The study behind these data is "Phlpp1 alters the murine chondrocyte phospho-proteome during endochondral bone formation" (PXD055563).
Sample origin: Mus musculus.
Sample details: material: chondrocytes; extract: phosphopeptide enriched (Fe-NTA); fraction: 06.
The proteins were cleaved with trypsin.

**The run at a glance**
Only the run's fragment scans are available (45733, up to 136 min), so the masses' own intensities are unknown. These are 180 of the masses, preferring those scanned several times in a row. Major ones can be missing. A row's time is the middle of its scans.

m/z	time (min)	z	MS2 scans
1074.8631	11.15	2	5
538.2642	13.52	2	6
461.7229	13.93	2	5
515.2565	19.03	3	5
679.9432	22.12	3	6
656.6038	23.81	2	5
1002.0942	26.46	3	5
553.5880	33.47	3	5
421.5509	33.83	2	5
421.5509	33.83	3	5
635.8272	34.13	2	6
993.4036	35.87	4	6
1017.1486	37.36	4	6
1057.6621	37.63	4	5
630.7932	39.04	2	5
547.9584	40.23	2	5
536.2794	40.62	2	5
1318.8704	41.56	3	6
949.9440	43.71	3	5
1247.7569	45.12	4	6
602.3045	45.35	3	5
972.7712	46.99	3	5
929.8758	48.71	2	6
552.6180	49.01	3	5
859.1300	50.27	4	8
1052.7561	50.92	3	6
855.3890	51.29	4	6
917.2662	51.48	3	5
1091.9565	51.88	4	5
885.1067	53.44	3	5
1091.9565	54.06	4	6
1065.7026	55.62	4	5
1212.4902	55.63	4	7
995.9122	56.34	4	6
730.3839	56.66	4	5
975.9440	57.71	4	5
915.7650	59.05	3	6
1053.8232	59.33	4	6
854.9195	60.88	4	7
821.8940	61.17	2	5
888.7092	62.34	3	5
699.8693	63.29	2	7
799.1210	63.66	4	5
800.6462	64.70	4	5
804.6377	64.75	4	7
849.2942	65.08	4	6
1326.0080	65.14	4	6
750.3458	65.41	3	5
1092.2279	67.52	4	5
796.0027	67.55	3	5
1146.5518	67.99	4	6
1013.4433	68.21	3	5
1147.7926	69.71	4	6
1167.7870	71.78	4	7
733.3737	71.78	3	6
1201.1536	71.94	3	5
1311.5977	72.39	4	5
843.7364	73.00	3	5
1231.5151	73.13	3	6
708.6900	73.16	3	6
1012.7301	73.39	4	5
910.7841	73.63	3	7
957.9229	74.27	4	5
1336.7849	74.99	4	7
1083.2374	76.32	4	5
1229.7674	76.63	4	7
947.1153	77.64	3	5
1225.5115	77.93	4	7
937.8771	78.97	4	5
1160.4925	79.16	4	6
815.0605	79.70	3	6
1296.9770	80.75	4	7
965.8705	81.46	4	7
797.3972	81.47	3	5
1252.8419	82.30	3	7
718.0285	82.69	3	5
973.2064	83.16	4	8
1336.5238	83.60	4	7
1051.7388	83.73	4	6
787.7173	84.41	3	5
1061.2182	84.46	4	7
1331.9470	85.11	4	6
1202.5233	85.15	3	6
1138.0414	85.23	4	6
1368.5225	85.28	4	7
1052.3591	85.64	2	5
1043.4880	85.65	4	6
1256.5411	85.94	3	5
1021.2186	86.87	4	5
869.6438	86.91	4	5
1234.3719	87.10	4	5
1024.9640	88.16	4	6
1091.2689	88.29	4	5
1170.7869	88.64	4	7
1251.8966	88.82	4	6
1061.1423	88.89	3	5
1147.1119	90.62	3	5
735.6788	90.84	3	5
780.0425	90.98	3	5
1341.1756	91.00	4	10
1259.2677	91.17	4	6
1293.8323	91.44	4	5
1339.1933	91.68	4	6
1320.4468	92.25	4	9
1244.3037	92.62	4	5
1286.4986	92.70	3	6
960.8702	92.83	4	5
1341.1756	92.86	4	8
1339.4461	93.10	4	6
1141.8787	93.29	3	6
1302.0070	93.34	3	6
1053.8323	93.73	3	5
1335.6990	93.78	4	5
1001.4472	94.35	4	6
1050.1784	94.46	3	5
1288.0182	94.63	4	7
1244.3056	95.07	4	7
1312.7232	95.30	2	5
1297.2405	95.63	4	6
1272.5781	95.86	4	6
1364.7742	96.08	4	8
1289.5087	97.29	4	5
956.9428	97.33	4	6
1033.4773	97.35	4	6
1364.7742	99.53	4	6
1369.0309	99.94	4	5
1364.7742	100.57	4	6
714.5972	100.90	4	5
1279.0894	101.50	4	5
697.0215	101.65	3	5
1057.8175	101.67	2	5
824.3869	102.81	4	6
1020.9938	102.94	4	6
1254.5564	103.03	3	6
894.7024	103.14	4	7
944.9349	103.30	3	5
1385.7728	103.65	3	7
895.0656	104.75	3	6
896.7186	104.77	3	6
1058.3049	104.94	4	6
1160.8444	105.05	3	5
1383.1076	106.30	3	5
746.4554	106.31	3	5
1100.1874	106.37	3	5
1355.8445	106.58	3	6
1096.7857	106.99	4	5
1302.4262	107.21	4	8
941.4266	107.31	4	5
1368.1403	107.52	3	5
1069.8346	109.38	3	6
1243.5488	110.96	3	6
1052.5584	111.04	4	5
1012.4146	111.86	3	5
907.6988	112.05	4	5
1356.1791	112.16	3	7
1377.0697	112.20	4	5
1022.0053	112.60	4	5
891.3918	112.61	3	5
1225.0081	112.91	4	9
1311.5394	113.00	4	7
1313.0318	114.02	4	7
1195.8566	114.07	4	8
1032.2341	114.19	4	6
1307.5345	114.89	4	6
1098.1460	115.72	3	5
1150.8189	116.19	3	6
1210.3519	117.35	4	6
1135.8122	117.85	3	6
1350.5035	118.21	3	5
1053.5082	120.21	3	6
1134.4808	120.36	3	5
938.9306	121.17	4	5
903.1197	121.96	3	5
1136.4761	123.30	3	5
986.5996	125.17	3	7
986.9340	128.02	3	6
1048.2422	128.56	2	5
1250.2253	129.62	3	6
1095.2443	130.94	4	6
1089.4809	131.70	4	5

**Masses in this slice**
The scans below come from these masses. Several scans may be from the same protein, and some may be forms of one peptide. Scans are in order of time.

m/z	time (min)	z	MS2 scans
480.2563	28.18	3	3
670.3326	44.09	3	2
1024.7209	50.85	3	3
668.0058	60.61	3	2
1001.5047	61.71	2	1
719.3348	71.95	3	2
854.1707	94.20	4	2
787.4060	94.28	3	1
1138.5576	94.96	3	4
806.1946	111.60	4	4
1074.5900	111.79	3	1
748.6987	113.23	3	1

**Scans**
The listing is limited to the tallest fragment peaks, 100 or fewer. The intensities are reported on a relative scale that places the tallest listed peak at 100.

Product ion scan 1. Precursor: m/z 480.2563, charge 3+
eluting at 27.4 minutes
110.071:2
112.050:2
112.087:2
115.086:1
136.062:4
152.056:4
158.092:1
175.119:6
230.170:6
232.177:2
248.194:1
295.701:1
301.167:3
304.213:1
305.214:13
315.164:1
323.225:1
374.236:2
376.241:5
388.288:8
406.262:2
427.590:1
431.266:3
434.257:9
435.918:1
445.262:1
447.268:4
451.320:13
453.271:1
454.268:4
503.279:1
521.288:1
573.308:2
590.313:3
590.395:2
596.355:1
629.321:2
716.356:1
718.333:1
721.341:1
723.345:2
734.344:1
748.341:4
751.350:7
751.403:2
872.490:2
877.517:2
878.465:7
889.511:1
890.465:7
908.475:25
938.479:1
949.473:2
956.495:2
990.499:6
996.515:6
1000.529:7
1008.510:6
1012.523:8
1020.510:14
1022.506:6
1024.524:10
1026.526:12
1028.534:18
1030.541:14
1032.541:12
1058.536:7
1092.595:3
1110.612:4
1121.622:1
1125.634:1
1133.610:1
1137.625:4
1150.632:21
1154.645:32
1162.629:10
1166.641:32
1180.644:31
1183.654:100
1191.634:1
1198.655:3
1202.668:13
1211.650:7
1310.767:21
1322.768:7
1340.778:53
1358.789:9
Sequences that fit:
#1 (+304.21)-ESS(+79.97)GSRK(+304.21) | 50%
Fragment matches:
112.087: immonium R-17
295.701: y2-17^2
304.213: y2^2
305.214: whole tag
376.241: y4^2
406.262: a1
434.257: b1
451.320: y1
454.268: y6-98^2
503.279: b2-18
521.288: b2
590.313: b3-98
590.395: y2-17
890.465: b6-98

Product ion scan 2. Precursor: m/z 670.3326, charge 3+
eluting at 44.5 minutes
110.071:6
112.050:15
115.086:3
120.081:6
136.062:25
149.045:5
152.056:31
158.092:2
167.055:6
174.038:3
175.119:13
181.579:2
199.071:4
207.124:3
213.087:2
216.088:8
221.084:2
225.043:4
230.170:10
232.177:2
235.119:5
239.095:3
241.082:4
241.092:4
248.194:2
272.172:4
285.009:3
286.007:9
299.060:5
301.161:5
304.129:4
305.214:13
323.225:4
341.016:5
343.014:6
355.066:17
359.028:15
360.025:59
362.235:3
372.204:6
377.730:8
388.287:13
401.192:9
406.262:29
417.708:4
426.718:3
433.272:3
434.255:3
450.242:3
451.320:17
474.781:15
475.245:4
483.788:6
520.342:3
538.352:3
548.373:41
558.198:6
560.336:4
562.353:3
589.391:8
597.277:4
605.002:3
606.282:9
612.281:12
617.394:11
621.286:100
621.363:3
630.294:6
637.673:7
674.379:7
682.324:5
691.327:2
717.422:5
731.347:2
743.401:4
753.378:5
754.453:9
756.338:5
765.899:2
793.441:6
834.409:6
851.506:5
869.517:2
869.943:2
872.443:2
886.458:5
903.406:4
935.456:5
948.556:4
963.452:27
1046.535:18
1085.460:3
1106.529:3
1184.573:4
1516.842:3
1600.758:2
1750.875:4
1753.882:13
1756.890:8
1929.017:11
Sequences that fit:
#1 (+304.21)-TPGNC(+57.02)EPPHS(+79.97)PK(+304.21) | 99%
Fragment matches:
110.071: immonium H
305.214: whole tag
377.730: y4-98^2
406.262: b1
417.708: y4-18^2
426.718: y4^2
451.320: y1
474.781: y6-98^2
475.245: y5^2
548.373: y2
558.198: PGNC(+57.02)E internal
560.336: b3
617.394: y3-98
637.673: parent-98^3
674.379: b4
682.324: b10-98^2
753.378: y11-98^2
754.453: y4-98
834.409: b5
851.506: y5-98
935.456: a6
948.556: y6-98
963.452: b6
1046.535: y6

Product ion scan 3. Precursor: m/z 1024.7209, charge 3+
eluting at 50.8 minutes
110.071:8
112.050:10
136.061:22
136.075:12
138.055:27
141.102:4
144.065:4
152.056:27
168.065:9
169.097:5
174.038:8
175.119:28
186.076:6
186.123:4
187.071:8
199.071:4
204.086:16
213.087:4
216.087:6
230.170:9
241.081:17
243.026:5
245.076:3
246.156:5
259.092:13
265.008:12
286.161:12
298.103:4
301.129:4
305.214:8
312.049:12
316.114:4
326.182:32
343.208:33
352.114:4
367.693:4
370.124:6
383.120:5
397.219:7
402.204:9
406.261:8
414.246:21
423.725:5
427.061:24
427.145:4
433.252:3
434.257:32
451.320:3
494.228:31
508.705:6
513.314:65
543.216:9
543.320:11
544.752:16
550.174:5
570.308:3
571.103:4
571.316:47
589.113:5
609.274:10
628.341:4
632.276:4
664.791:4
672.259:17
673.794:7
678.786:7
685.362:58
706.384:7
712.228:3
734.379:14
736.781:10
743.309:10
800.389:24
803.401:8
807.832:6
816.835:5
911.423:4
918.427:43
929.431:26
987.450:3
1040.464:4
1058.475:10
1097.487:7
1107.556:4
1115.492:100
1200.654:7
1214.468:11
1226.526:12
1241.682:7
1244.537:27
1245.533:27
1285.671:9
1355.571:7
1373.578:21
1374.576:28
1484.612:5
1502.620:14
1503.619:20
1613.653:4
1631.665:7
Sequences that fit:
#1 (+304.21)-EHYS(+79.97)DS(+79.97)EEEEEEGEEDGDVAPAR | 99%
Fragment matches:
110.071: immonium H
136.075: immonium Y
141.102: AP-28 internal
169.097: AP internal
175.119: y1
187.071: EG internal
241.081: EE-18 internal
245.076: ED internal
246.156: y2
259.092: EE internal
286.161: b2^2
298.103: EEG-18 internal
301.129: HY internal
305.214: whole tag
316.114: EEG internal
326.182: y3-17
343.208: y3
367.693: b3^2
397.219: y4-17
402.204: b4-98^2
406.261: a1
414.246: y4
434.257: b1
508.705: b5^2
513.314: y5
543.216: b6-98^2
543.320: a2
571.316: b2
628.341: y6
672.259: b8-98^2
678.786: y13-17^2
685.362: y7
706.384: a3
734.379: b3
736.781: b9-98^2
743.309: y14-17^2
800.389: y8
803.401: b4-98
911.423: y9-18
918.427: b5-98
929.431: y9
1040.464: y10-18
1058.475: y10
1097.487: y11-18
1115.492: y11
1214.468: b7-98
1226.526: y12-18
1244.537: y12
1245.533: y12+i
1355.571: y13-18
1373.578: y13
1374.576: y13+i
1484.612: y14-18
1502.620: y14
1503.619: y14+i
1613.653: y15-18
1631.665: y15

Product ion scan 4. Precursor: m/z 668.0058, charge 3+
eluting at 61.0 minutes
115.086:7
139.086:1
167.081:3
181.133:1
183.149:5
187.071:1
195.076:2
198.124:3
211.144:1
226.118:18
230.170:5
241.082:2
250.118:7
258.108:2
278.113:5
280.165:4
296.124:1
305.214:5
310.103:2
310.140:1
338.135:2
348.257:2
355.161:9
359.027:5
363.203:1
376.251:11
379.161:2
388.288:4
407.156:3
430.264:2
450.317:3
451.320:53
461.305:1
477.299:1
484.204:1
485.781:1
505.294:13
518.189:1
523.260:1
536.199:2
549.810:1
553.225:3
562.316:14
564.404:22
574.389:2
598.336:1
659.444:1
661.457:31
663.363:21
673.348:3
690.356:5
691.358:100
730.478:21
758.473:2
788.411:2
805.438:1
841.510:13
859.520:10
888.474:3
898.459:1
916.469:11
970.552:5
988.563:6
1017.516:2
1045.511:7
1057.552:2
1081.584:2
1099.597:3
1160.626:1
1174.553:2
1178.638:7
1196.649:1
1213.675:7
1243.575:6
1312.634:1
Sequences that fit:
#1 (+304.21)-AEGEPQEES(+79.97)PLK(+304.21) | 99%
Fragment matches:
183.149: PL-28 internal
187.071: EG internal
198.124: PQ-28 internal
211.144: PL internal
226.118: PQ internal
258.108: QE internal
305.214: whole tag
348.257: a1
355.161: EPQ internal
376.251: b1
430.264: y5-98^2
451.320: y1
477.299: a2
484.204: EPQE internal
505.294: b2
562.316: b3
564.404: y2
661.457: y3
663.363: a4
673.348: b4-18
691.358: b4
730.478: y4-98
788.411: b5
859.520: y5-98
888.474: a6
898.459: b6-18
916.469: b6
988.563: y6-98
1017.516: a7
1045.511: b7
1174.553: b8
1213.675: y8-98
1243.575: b9-98

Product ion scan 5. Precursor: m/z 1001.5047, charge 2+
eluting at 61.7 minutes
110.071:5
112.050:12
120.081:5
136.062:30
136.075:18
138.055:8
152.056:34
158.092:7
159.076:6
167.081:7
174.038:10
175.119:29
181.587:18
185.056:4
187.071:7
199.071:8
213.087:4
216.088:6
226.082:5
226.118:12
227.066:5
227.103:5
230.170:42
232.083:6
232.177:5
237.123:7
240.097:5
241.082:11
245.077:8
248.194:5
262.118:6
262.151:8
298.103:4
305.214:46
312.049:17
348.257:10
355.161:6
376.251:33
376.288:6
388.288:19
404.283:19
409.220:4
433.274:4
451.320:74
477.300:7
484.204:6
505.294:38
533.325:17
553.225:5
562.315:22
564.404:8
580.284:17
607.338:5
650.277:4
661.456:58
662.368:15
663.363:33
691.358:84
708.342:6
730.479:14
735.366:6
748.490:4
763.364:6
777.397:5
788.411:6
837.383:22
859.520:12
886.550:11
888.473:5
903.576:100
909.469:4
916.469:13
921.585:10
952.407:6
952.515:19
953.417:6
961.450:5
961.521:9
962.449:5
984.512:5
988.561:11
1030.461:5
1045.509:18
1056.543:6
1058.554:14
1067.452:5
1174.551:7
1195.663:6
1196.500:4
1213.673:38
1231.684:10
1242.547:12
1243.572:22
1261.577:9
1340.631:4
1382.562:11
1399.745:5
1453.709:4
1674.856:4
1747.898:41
The same neutral mass as scan 4, at another charge. Shared peaks include that scan's b4, b5, b6, b7, b8, y1, y2 and y3.
Sequences that fit:
#1 (+304.21)-AEGEPQEES(+79.97)PLK(+304.21) | 99%
Fragment matches:
305.214: whole tag
348.257: a1
355.161: EPQ internal
376.251: b1
451.320: y1
477.300: a2
484.204: EPQE internal
505.294: b2
562.315: b3
564.404: y2
607.338: y8-98^2
661.456: y3
663.363: a4
691.358: b4
730.479: y4-98
788.411: b5
859.520: y5-98
888.473: a6
916.469: b6
952.515: parent-98^2
988.561: y6-98
1045.509: b7
1174.551: b8
1213.673: y8-98
1243.572: b9-98
1340.631: b10-98
1399.745: y10-98
1453.709: b11-98

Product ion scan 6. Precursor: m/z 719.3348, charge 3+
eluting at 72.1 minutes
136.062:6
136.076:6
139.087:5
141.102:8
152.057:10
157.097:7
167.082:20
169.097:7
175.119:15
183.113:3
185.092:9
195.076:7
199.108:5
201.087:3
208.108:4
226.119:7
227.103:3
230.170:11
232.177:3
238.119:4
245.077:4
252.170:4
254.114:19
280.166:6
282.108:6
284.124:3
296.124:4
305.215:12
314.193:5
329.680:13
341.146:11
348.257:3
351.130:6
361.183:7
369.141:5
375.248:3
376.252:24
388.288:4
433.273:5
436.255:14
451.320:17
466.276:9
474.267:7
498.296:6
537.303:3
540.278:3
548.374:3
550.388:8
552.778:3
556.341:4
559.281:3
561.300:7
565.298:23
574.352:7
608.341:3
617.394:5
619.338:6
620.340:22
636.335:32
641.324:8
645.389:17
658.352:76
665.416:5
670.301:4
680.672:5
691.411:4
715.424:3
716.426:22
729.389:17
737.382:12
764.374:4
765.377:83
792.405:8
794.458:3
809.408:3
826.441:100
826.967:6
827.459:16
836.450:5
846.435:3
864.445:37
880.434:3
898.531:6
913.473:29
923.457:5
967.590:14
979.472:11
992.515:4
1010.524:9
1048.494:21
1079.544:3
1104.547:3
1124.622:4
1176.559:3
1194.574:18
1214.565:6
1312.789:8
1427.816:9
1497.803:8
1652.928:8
Sequences that fit:
#1 (+304.21)-MEAEVDS(+79.97)PSPAPSLGER | 99%
Fragment matches:
141.102: PA-28 internal
157.097: PS-28 internal
167.082: PS-18 internal
169.097: PA internal
175.119: y1
185.092: PS internal
201.087: EA internal
305.215: whole tag
329.680: y6^2
361.183: y3
436.255: b1
474.267: y4
537.303: a2
540.278: y11-98^2
561.300: y5
565.298: b2
608.341: a3
636.335: b3
641.324: y6-17
658.352: y6
729.389: y7
737.382: a4
765.377: b4
809.408: y8-17
826.441: y8
836.450: a5
846.435: b5-18
864.445: b5
913.473: y9
979.472: b6
992.515: y10-18
1010.524: y10
1048.494: b7-98
1079.544: y11-98
1194.574: y12-98

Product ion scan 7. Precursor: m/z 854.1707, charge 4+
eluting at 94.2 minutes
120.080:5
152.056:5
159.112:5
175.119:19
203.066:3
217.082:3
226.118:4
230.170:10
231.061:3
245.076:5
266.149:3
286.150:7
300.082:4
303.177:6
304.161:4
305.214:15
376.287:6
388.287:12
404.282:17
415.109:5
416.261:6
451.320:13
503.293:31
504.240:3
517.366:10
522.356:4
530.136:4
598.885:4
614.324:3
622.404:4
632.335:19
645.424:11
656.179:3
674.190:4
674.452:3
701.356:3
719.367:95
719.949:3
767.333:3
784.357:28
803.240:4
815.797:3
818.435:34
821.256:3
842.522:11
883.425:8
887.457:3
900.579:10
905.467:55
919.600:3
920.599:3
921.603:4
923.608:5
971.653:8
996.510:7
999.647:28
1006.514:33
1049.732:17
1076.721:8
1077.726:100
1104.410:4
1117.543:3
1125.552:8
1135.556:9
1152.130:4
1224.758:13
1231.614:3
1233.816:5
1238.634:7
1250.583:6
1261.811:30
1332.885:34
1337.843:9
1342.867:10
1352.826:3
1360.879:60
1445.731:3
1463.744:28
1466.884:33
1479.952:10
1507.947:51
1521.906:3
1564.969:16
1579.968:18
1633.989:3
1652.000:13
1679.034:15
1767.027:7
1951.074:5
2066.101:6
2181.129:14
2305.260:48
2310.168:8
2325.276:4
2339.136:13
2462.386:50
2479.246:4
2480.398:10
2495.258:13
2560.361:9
Sequences that fit:
#1 (+304.21)-VLQK(+304.21)PSVFGSDS(+79.97)DDDETSVSESLQR | 95%
Fragment matches:
120.080: immonium F
175.119: y1
203.066: SD internal
217.082: SE internal
231.061: DD internal
245.076: DE internal
286.150: y2-17
303.177: y2
305.214: whole tag
376.287: a1
404.282: b1
416.261: y3
503.293: y4
517.366: b2
614.324: y5-18
622.404: b6-18^2
632.335: y5
645.424: b3
674.452: LQK(+304.21) internal
701.356: y6-18
719.367: y6
818.435: y7
887.457: y8-18
905.467: y8
1006.514: y9
1049.732: a4
1077.726: b4
1117.543: y10-18
1135.556: y10
1233.816: a6
1250.583: y11
1261.811: b6
1332.885: a7
1342.867: b7-18
1360.879: b7
1479.952: a8
1507.947: b8
1564.969: b9
1633.989: b10-18
1652.000: b10
1767.027: b11
1951.074: b13-98
2066.101: b14-98
2181.129: b15-98
2310.168: b16-98

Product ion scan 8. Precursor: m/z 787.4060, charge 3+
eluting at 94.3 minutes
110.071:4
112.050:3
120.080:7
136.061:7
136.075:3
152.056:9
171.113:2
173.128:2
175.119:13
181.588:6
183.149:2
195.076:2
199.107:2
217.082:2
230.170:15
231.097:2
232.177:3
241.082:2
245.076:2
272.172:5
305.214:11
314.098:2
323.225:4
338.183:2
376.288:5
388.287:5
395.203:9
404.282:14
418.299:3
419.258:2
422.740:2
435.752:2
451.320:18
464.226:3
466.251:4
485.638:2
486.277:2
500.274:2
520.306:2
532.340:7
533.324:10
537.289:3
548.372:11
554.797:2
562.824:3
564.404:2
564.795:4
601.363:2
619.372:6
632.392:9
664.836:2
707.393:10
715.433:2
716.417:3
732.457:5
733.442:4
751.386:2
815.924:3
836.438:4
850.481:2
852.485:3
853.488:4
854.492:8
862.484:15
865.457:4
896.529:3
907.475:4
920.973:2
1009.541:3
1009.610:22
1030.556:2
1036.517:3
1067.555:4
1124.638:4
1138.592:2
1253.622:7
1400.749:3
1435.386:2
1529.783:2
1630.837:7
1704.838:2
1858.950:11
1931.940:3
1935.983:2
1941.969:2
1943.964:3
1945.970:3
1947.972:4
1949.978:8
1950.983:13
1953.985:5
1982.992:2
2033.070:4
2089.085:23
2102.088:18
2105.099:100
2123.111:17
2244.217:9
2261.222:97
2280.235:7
Sequences that fit:
#1 (+304.21)-VEVTEFEDIK(+304.21)S(+79.97)GYR | 99%
Fragment matches:
120.080: immonium F
136.075: immonium Y
175.119: y1
305.214: whole tag
338.183: y2
376.288: a1
395.203: y3
404.282: b1
464.226: y4-98
533.324: b2
562.824: y7-98^2
632.392: b3
715.433: b4-18
733.442: b4
815.924: y11-98^2
862.484: b5
865.457: y12-98^2
896.529: y5-98
1009.610: y6-98
1124.638: y7-98
1138.592: b7
1253.622: b8
1400.749: y9-98
1529.783: y10-98
1630.837: y11-98
1858.950: y13-98

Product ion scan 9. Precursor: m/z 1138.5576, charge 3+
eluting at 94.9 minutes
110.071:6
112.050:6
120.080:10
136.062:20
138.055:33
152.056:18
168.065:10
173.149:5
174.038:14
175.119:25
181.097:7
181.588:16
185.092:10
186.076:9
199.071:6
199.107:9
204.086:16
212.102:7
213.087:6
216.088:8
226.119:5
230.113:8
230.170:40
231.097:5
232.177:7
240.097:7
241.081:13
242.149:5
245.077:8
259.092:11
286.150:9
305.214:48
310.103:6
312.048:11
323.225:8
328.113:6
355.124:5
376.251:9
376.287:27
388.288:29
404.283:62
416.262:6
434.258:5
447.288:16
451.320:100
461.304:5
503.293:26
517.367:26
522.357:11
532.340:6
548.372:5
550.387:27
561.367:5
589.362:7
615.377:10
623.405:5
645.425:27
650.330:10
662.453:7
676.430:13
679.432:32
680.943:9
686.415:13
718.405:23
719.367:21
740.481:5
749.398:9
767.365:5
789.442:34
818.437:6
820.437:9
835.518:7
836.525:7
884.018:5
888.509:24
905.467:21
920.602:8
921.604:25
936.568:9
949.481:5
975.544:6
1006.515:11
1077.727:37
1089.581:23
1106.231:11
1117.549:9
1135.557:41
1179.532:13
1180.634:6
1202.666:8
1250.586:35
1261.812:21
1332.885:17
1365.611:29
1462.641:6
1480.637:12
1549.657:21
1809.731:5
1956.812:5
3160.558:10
Same neutral mass as scan 7, at another charge. The peaks in common include that scan's y3, y4, y6, y7, y8, y9, y10 and y11.
Sequences that fit:
#1 (+304.21)-VLQK(+304.21)PSVFGSDS(+79.97)DDDETSVSESLQR | 98%
Fragment matches:
120.080: immonium F
175.119: y1
286.150: y2-17
305.214: whole tag
376.287: a1
404.283: b1
416.262: y3
503.293: y4
517.367: b2
645.425: b3
680.943: b7^2
719.367: y6
818.437: y7
884.018: b11^2
905.467: y8
1006.515: y9
1077.727: b4
1117.549: y10-18
1135.557: y10
1250.586: y11
1261.812: b6
1365.611: y12
1480.637: y13
1549.657: y14-98

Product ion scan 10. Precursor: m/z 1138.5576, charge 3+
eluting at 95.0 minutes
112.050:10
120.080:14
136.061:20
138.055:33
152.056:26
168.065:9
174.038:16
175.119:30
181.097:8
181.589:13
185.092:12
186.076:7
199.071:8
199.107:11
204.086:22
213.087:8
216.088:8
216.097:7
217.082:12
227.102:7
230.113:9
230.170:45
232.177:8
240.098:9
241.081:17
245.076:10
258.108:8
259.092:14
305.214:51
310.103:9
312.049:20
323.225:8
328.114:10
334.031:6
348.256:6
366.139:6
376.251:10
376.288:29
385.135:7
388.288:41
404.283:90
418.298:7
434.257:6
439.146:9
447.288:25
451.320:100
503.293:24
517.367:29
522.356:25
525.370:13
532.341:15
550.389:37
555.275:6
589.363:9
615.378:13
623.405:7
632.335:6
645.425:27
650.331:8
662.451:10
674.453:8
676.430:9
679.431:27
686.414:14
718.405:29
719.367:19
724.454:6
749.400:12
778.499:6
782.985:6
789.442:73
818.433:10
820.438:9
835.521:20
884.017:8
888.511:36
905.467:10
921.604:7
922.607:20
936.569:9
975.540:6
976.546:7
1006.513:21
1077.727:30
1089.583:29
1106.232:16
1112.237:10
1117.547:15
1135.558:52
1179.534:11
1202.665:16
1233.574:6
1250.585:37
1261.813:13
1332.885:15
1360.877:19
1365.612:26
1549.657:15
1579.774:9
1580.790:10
The same precursor as scan 9 and at about the same time. Recurring here: that scan's y4, y6, y7, y8, y9, y10, y11 and y12.
Sequences that fit:
#1 (+304.21)-VLQK(+304.21)PSVFGSDS(+79.97)DDDETSVSESLQR | 98%
Fragment matches:
120.080: immonium F
175.119: y1
305.214: whole tag
376.288: a1
404.283: b1
503.293: y4
517.367: b2
632.335: y5
645.425: b3
674.453: LQK(+304.21) internal
719.367: y6
782.985: b9^2
818.433: y7
884.017: b11^2
905.467: y8
1006.513: y9
1077.727: b4
1117.547: y10-18
1135.558: y10
1250.585: y11
1261.813: b6
1332.885: a7
1360.877: b7
1365.612: y12
1549.657: y14-98

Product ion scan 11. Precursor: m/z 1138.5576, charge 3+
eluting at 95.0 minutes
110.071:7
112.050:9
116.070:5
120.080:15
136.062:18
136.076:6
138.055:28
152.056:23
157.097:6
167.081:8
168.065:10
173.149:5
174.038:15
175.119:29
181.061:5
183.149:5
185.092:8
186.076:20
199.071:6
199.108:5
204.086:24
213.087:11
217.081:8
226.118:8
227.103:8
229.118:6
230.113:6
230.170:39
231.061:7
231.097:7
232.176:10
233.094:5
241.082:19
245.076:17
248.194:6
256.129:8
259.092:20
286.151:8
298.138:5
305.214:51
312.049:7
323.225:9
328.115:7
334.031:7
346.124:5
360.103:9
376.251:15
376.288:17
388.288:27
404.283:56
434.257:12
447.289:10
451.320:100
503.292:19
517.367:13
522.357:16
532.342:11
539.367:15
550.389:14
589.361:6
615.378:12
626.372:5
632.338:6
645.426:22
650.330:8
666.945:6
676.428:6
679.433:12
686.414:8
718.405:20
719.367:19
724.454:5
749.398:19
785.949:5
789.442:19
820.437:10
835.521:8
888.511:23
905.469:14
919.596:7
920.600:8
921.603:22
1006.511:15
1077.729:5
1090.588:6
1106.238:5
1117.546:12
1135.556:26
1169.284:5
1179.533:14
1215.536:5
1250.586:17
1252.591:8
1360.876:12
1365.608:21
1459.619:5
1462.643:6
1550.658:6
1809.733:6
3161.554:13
The same precursor as scan 9 and at about the same time. A modification may sit on another residue here, which would move the fragments between the two sites. Recurring here: that scan's y1, y4, y6, y8, y9, y10, y11 and y12.
Sequences that fit:
#1 (+304.21)-VLQK(+304.21)PSVFGS(+79.97)DSDDDETSVSESLQR | 50%
#2 (+304.21)-VLQK(+304.21)PSVFGSDS(+79.97)DDDETSVSESLQR | 35%
#3 (+304.21)-VLQK(+304.21)PS(+79.97)VFGSDSDDDETSVSESLQR | 10%
Fragment matches (first sequence):
120.080: immonium F
175.119: y1
286.151: y2-17
305.214: whole tag
328.115: DET-18 internal
346.124: DET internal
360.103: DDE internal
376.288: a1
404.283: b1
503.292: y4
517.367: b2
539.367: b4^2
632.338: y5
645.426: b3
719.367: y6
905.469: y8
1006.511: y9
1077.729: b4
1117.546: y10-18
1135.556: y10
1250.586: y11
1360.876: b7
1365.608: y12
1550.658: y14-17

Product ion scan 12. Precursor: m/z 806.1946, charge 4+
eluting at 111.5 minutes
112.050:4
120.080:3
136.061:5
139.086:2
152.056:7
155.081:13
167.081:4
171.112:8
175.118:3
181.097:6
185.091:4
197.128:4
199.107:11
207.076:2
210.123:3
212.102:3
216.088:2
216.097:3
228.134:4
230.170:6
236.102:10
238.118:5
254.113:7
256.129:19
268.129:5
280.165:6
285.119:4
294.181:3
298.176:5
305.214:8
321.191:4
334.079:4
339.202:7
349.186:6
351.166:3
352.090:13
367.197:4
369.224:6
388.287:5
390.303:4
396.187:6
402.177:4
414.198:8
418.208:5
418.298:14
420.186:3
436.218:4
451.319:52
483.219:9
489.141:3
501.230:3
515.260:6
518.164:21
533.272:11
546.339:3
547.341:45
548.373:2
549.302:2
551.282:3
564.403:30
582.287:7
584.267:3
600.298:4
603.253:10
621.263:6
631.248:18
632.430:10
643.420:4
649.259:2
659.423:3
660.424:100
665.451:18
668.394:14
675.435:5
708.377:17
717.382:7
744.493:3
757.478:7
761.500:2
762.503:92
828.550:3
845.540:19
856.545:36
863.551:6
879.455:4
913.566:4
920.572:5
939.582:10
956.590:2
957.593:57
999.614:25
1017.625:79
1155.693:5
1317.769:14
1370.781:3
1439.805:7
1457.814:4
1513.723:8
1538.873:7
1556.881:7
Sequences that fit:
#1 (+304.21)-IEIPVTPTSQSVPSS(+79.97)PSIPGTPTLK(+304.21) | 60%
#2 (+304.21)-IEIPVTPTSQSVPSSPS(+79.97)IPGTPTLK(+304.21) | 20%
#3 (+304.21)-IEIPVTPTSQSVPS(+79.97)SPSIPGTPTLK(+304.21) | 15%
Fragment matches (first sequence):
155.081: PG internal
167.081: PS-18 internal
171.112: TP-28 internal
181.097: TP-18 internal
185.091: PS internal
197.128: PV internal
199.107: TP internal
216.097: SQ internal
238.118: PGT-18 internal
256.129: PGT internal
280.165: PVT-18 internal
298.176: PVT internal
305.214: whole tag
334.079: PSS(+79.97)-18 internal
352.090: PSS(+79.97) internal
390.303: a1
414.198: PTSQ internal
418.298: b1
451.319: y1
501.230: PTSQS internal
547.341: b2
564.403: y2
600.298: PTSQSV internal
632.430: a3
649.259: PSS(+79.97)PSI internal
660.424: b3
665.451: y3
744.493: y4-18
757.478: b4
762.503: y4
828.550: a5
845.540: y5-18
856.545: b5
863.551: y5
920.572: y6
939.582: b6-18
957.593: b6
999.614: y7-18
1017.625: y7
1155.693: b8
1370.781: b10
1439.805: b11-18
1457.814: b11
1538.873: b12-18
1556.881: b12

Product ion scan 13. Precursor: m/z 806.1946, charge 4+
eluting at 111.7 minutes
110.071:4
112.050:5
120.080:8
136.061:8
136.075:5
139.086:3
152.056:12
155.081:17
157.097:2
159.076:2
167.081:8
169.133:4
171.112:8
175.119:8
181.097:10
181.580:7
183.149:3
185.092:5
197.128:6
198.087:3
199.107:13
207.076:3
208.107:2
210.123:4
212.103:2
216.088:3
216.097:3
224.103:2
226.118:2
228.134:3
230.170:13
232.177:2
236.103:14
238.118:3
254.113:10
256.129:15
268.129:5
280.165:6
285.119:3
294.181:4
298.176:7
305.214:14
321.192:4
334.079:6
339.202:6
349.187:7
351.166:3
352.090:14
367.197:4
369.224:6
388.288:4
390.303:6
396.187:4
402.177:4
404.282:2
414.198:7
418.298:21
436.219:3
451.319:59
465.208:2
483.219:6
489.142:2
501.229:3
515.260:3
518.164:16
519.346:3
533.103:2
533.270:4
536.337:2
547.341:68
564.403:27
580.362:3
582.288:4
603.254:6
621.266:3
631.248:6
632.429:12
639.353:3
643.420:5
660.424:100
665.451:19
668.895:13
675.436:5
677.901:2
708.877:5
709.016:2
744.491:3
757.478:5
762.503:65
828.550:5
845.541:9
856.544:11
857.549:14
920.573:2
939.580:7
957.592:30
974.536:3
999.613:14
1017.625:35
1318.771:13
Sequences that fit:
#1 (+304.21)-IEIPVTPTSQSVPSS(+79.97)PSIPGTPTLK(+304.21) | 45%
#2 (+304.21)-IEIPVTPTSQSVPSSPS(+79.97)IPGTPTLK(+304.21) | 15%
#3 (+304.21)-IEIPVTPTSQS(+79.97)VPSSPSIPGTPTLK(+304.21) | 10%
#4 (+304.21)-IEIPVTPTS(+79.97)QSVPSSPSIPGTPTLK(+304.21) | 10%
Fragment matches (first sequence):
155.081: PG internal
157.097: PS-28 internal
159.076: GT internal
167.081: PS-18 internal
169.133: PV-28 internal
171.112: TP-28 internal
181.097: TP-18 internal
185.092: PS internal
197.128: PV internal
198.087: SQ-18 internal
199.107: TP internal
216.097: SQ internal
238.118: PGT-18 internal
256.129: PGT internal
280.165: PVT-18 internal
298.176: PVT internal
305.214: whole tag
334.079: PSS(+79.97)-18 internal
352.090: PSS(+79.97) internal
390.303: a1
414.198: PTSQ internal
418.298: b1
451.319: y1
501.229: PTSQS internal
519.346: a2
547.341: b2
564.403: y2
632.429: a3
660.424: b3
665.451: y3
744.491: y4-18
757.478: b4
762.503: y4
828.550: a5
845.541: y5-18
856.544: b5
920.573: y6
939.580: b6-18
957.592: b6
999.613: y7-18
1017.625: y7

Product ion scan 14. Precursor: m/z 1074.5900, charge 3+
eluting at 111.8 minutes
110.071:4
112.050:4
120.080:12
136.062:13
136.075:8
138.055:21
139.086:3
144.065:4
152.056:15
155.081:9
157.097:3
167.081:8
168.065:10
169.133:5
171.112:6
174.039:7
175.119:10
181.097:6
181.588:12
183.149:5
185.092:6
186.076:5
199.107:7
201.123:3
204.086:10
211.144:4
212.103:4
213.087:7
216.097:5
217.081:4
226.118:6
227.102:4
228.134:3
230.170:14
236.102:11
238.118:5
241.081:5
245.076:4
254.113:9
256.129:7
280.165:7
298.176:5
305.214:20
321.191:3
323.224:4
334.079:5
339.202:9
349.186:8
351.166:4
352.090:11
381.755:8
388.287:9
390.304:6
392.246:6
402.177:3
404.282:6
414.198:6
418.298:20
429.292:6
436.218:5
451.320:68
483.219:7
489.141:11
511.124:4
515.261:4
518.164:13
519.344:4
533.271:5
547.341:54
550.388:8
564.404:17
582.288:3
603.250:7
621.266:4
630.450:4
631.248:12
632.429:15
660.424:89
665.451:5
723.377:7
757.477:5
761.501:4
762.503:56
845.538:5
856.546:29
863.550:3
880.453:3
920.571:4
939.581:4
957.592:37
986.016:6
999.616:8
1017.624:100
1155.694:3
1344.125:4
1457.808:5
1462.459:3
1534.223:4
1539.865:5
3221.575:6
Sequences that fit:
#1 (+304.21)-IEIPVTPTSQSVPSS(+79.97)PSIPGTPTLK(+304.21) | 60%
#2 (+304.21)-IEIPVTPTSQSVPSSPS(+79.97)IPGTPTLK(+304.21) | 20%
#3 (+304.21)-IEIPVTPTSQSVPS(+79.97)SPSIPGTPTLK(+304.21) | 15%
Fragment matches (first sequence):
155.081: PG internal
157.097: PS-28 internal
167.081: PS-18 internal
171.112: TP-28 internal
181.097: TP-18 internal
183.149: IP-28 internal
185.092: PS internal
199.107: TP internal
201.123: VT internal
211.144: IP internal
216.097: SQ internal
238.118: PGT-18 internal
256.129: PGT internal
280.165: PVT-18 internal
298.176: PVT internal
305.214: whole tag
334.079: PSS(+79.97)-18 internal
352.090: PSS(+79.97) internal
381.755: y4^2
390.304: a1
414.198: PTSQ internal
418.298: b1
451.320: y1
519.344: a2
547.341: b2
564.404: y2
632.429: a3
660.424: b3
665.451: y3
757.477: b4
762.503: y4
845.538: y5-18
856.546: b5
863.550: y5
920.571: y6
939.581: b6-18
957.592: b6
999.616: y7-18
1017.624: y7
1155.694: b8
1457.808: b11
1539.865: b12-17

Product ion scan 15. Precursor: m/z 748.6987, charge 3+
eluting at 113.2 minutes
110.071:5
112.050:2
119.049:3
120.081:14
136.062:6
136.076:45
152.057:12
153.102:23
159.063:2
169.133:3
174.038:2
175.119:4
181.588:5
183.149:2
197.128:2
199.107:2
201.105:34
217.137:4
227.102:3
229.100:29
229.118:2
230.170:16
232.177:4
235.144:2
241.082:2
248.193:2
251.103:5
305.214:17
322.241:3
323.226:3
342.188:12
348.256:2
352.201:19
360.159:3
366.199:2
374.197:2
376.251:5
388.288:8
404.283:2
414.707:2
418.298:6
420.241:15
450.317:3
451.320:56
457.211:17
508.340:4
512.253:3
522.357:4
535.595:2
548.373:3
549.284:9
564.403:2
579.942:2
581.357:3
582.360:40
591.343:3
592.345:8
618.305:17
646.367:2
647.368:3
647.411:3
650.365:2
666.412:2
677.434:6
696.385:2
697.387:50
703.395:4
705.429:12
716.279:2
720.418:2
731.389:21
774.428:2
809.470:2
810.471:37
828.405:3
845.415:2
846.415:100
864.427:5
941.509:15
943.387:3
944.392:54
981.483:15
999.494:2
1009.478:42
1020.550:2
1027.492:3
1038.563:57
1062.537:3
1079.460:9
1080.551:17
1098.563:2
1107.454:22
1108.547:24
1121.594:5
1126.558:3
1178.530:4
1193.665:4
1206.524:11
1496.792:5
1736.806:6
Sequences that fit:
#1 (+304.21)-DES(+79.97)IDYVPMLDMK(+304.21) | 99%
Fragment matches:
136.076: immonium Y
169.133: VP-28 internal
197.128: VP internal
201.105: PM-28 internal
229.100: PM internal
229.118: ID internal
305.214: whole tag
360.159: MLD internal
420.241: b1
451.320: y1
457.211: PMLD internal
549.284: b2
582.360: y2
618.305: b3-98
697.387: y3
716.279: b3
731.389: b4-98
810.471: y4
846.415: b5-98
941.509: y5
944.392: b5
1009.478: b6-98
1020.550: y6-18
1038.563: y6
1079.460: a6
1107.454: b6
1108.547: b7-98
1178.530: a7
1206.524: b7

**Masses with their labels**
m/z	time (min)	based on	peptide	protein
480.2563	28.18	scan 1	(+304.21)-ESS(+79.97)GSRK(+304.21) (uncertain)	Bclaf1 (or a close relative), if the peptide is right
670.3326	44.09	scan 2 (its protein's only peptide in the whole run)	(+304.21)-TPGNC(+57.02)EPPHS(+79.97)PK(+304.21)	Cobl (rests on one peptide)
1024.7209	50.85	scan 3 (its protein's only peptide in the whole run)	(+304.21)-EHYS(+79.97)DS(+79.97)EEEEEEGEEDGDVAPAR	Lemd3 (rests on one peptide)
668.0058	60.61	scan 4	(+304.21)-AEGEPQEES(+79.97)PLK(+304.21)	Bclaf1
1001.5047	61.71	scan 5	(+304.21)-AEGEPQEES(+79.97)PLK(+304.21)	Bclaf1
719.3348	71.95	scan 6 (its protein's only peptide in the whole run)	(+304.21)-MEAEVDS(+79.97)PSPAPSLGER	Chd3 (rests on one peptide)
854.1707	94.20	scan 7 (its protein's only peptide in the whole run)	(+304.21)-VLQK(+304.21)PSVFGSDS(+79.97)DDDETSVSESLQR	Nsrp1 (rests on one peptide)
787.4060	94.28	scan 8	(+304.21)-VEVTEFEDIK(+304.21)S(+79.97)GYR	Set
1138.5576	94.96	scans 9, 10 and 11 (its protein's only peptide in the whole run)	(+304.21)-VLQK(+304.21)PSVFGSDS(+79.97)DDDETSVSESLQR	Nsrp1 (rests on one peptide)
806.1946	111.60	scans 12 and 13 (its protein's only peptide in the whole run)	(+304.21)-IEIPVTPTSQSVPSS(+79.97)PSIPGTPTLK(+304.21) (site uncertain)	Pcif1 (rests on one peptide)
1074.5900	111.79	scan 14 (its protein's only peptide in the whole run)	(+304.21)-IEIPVTPTSQSVPSS(+79.97)PSIPGTPTLK(+304.21) (site uncertain)	Pcif1 (rests on one peptide)
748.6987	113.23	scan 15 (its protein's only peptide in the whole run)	(+304.21)-DES(+79.97)IDYVPMLDMK(+304.21)	Pdgfrb (rests on one peptide)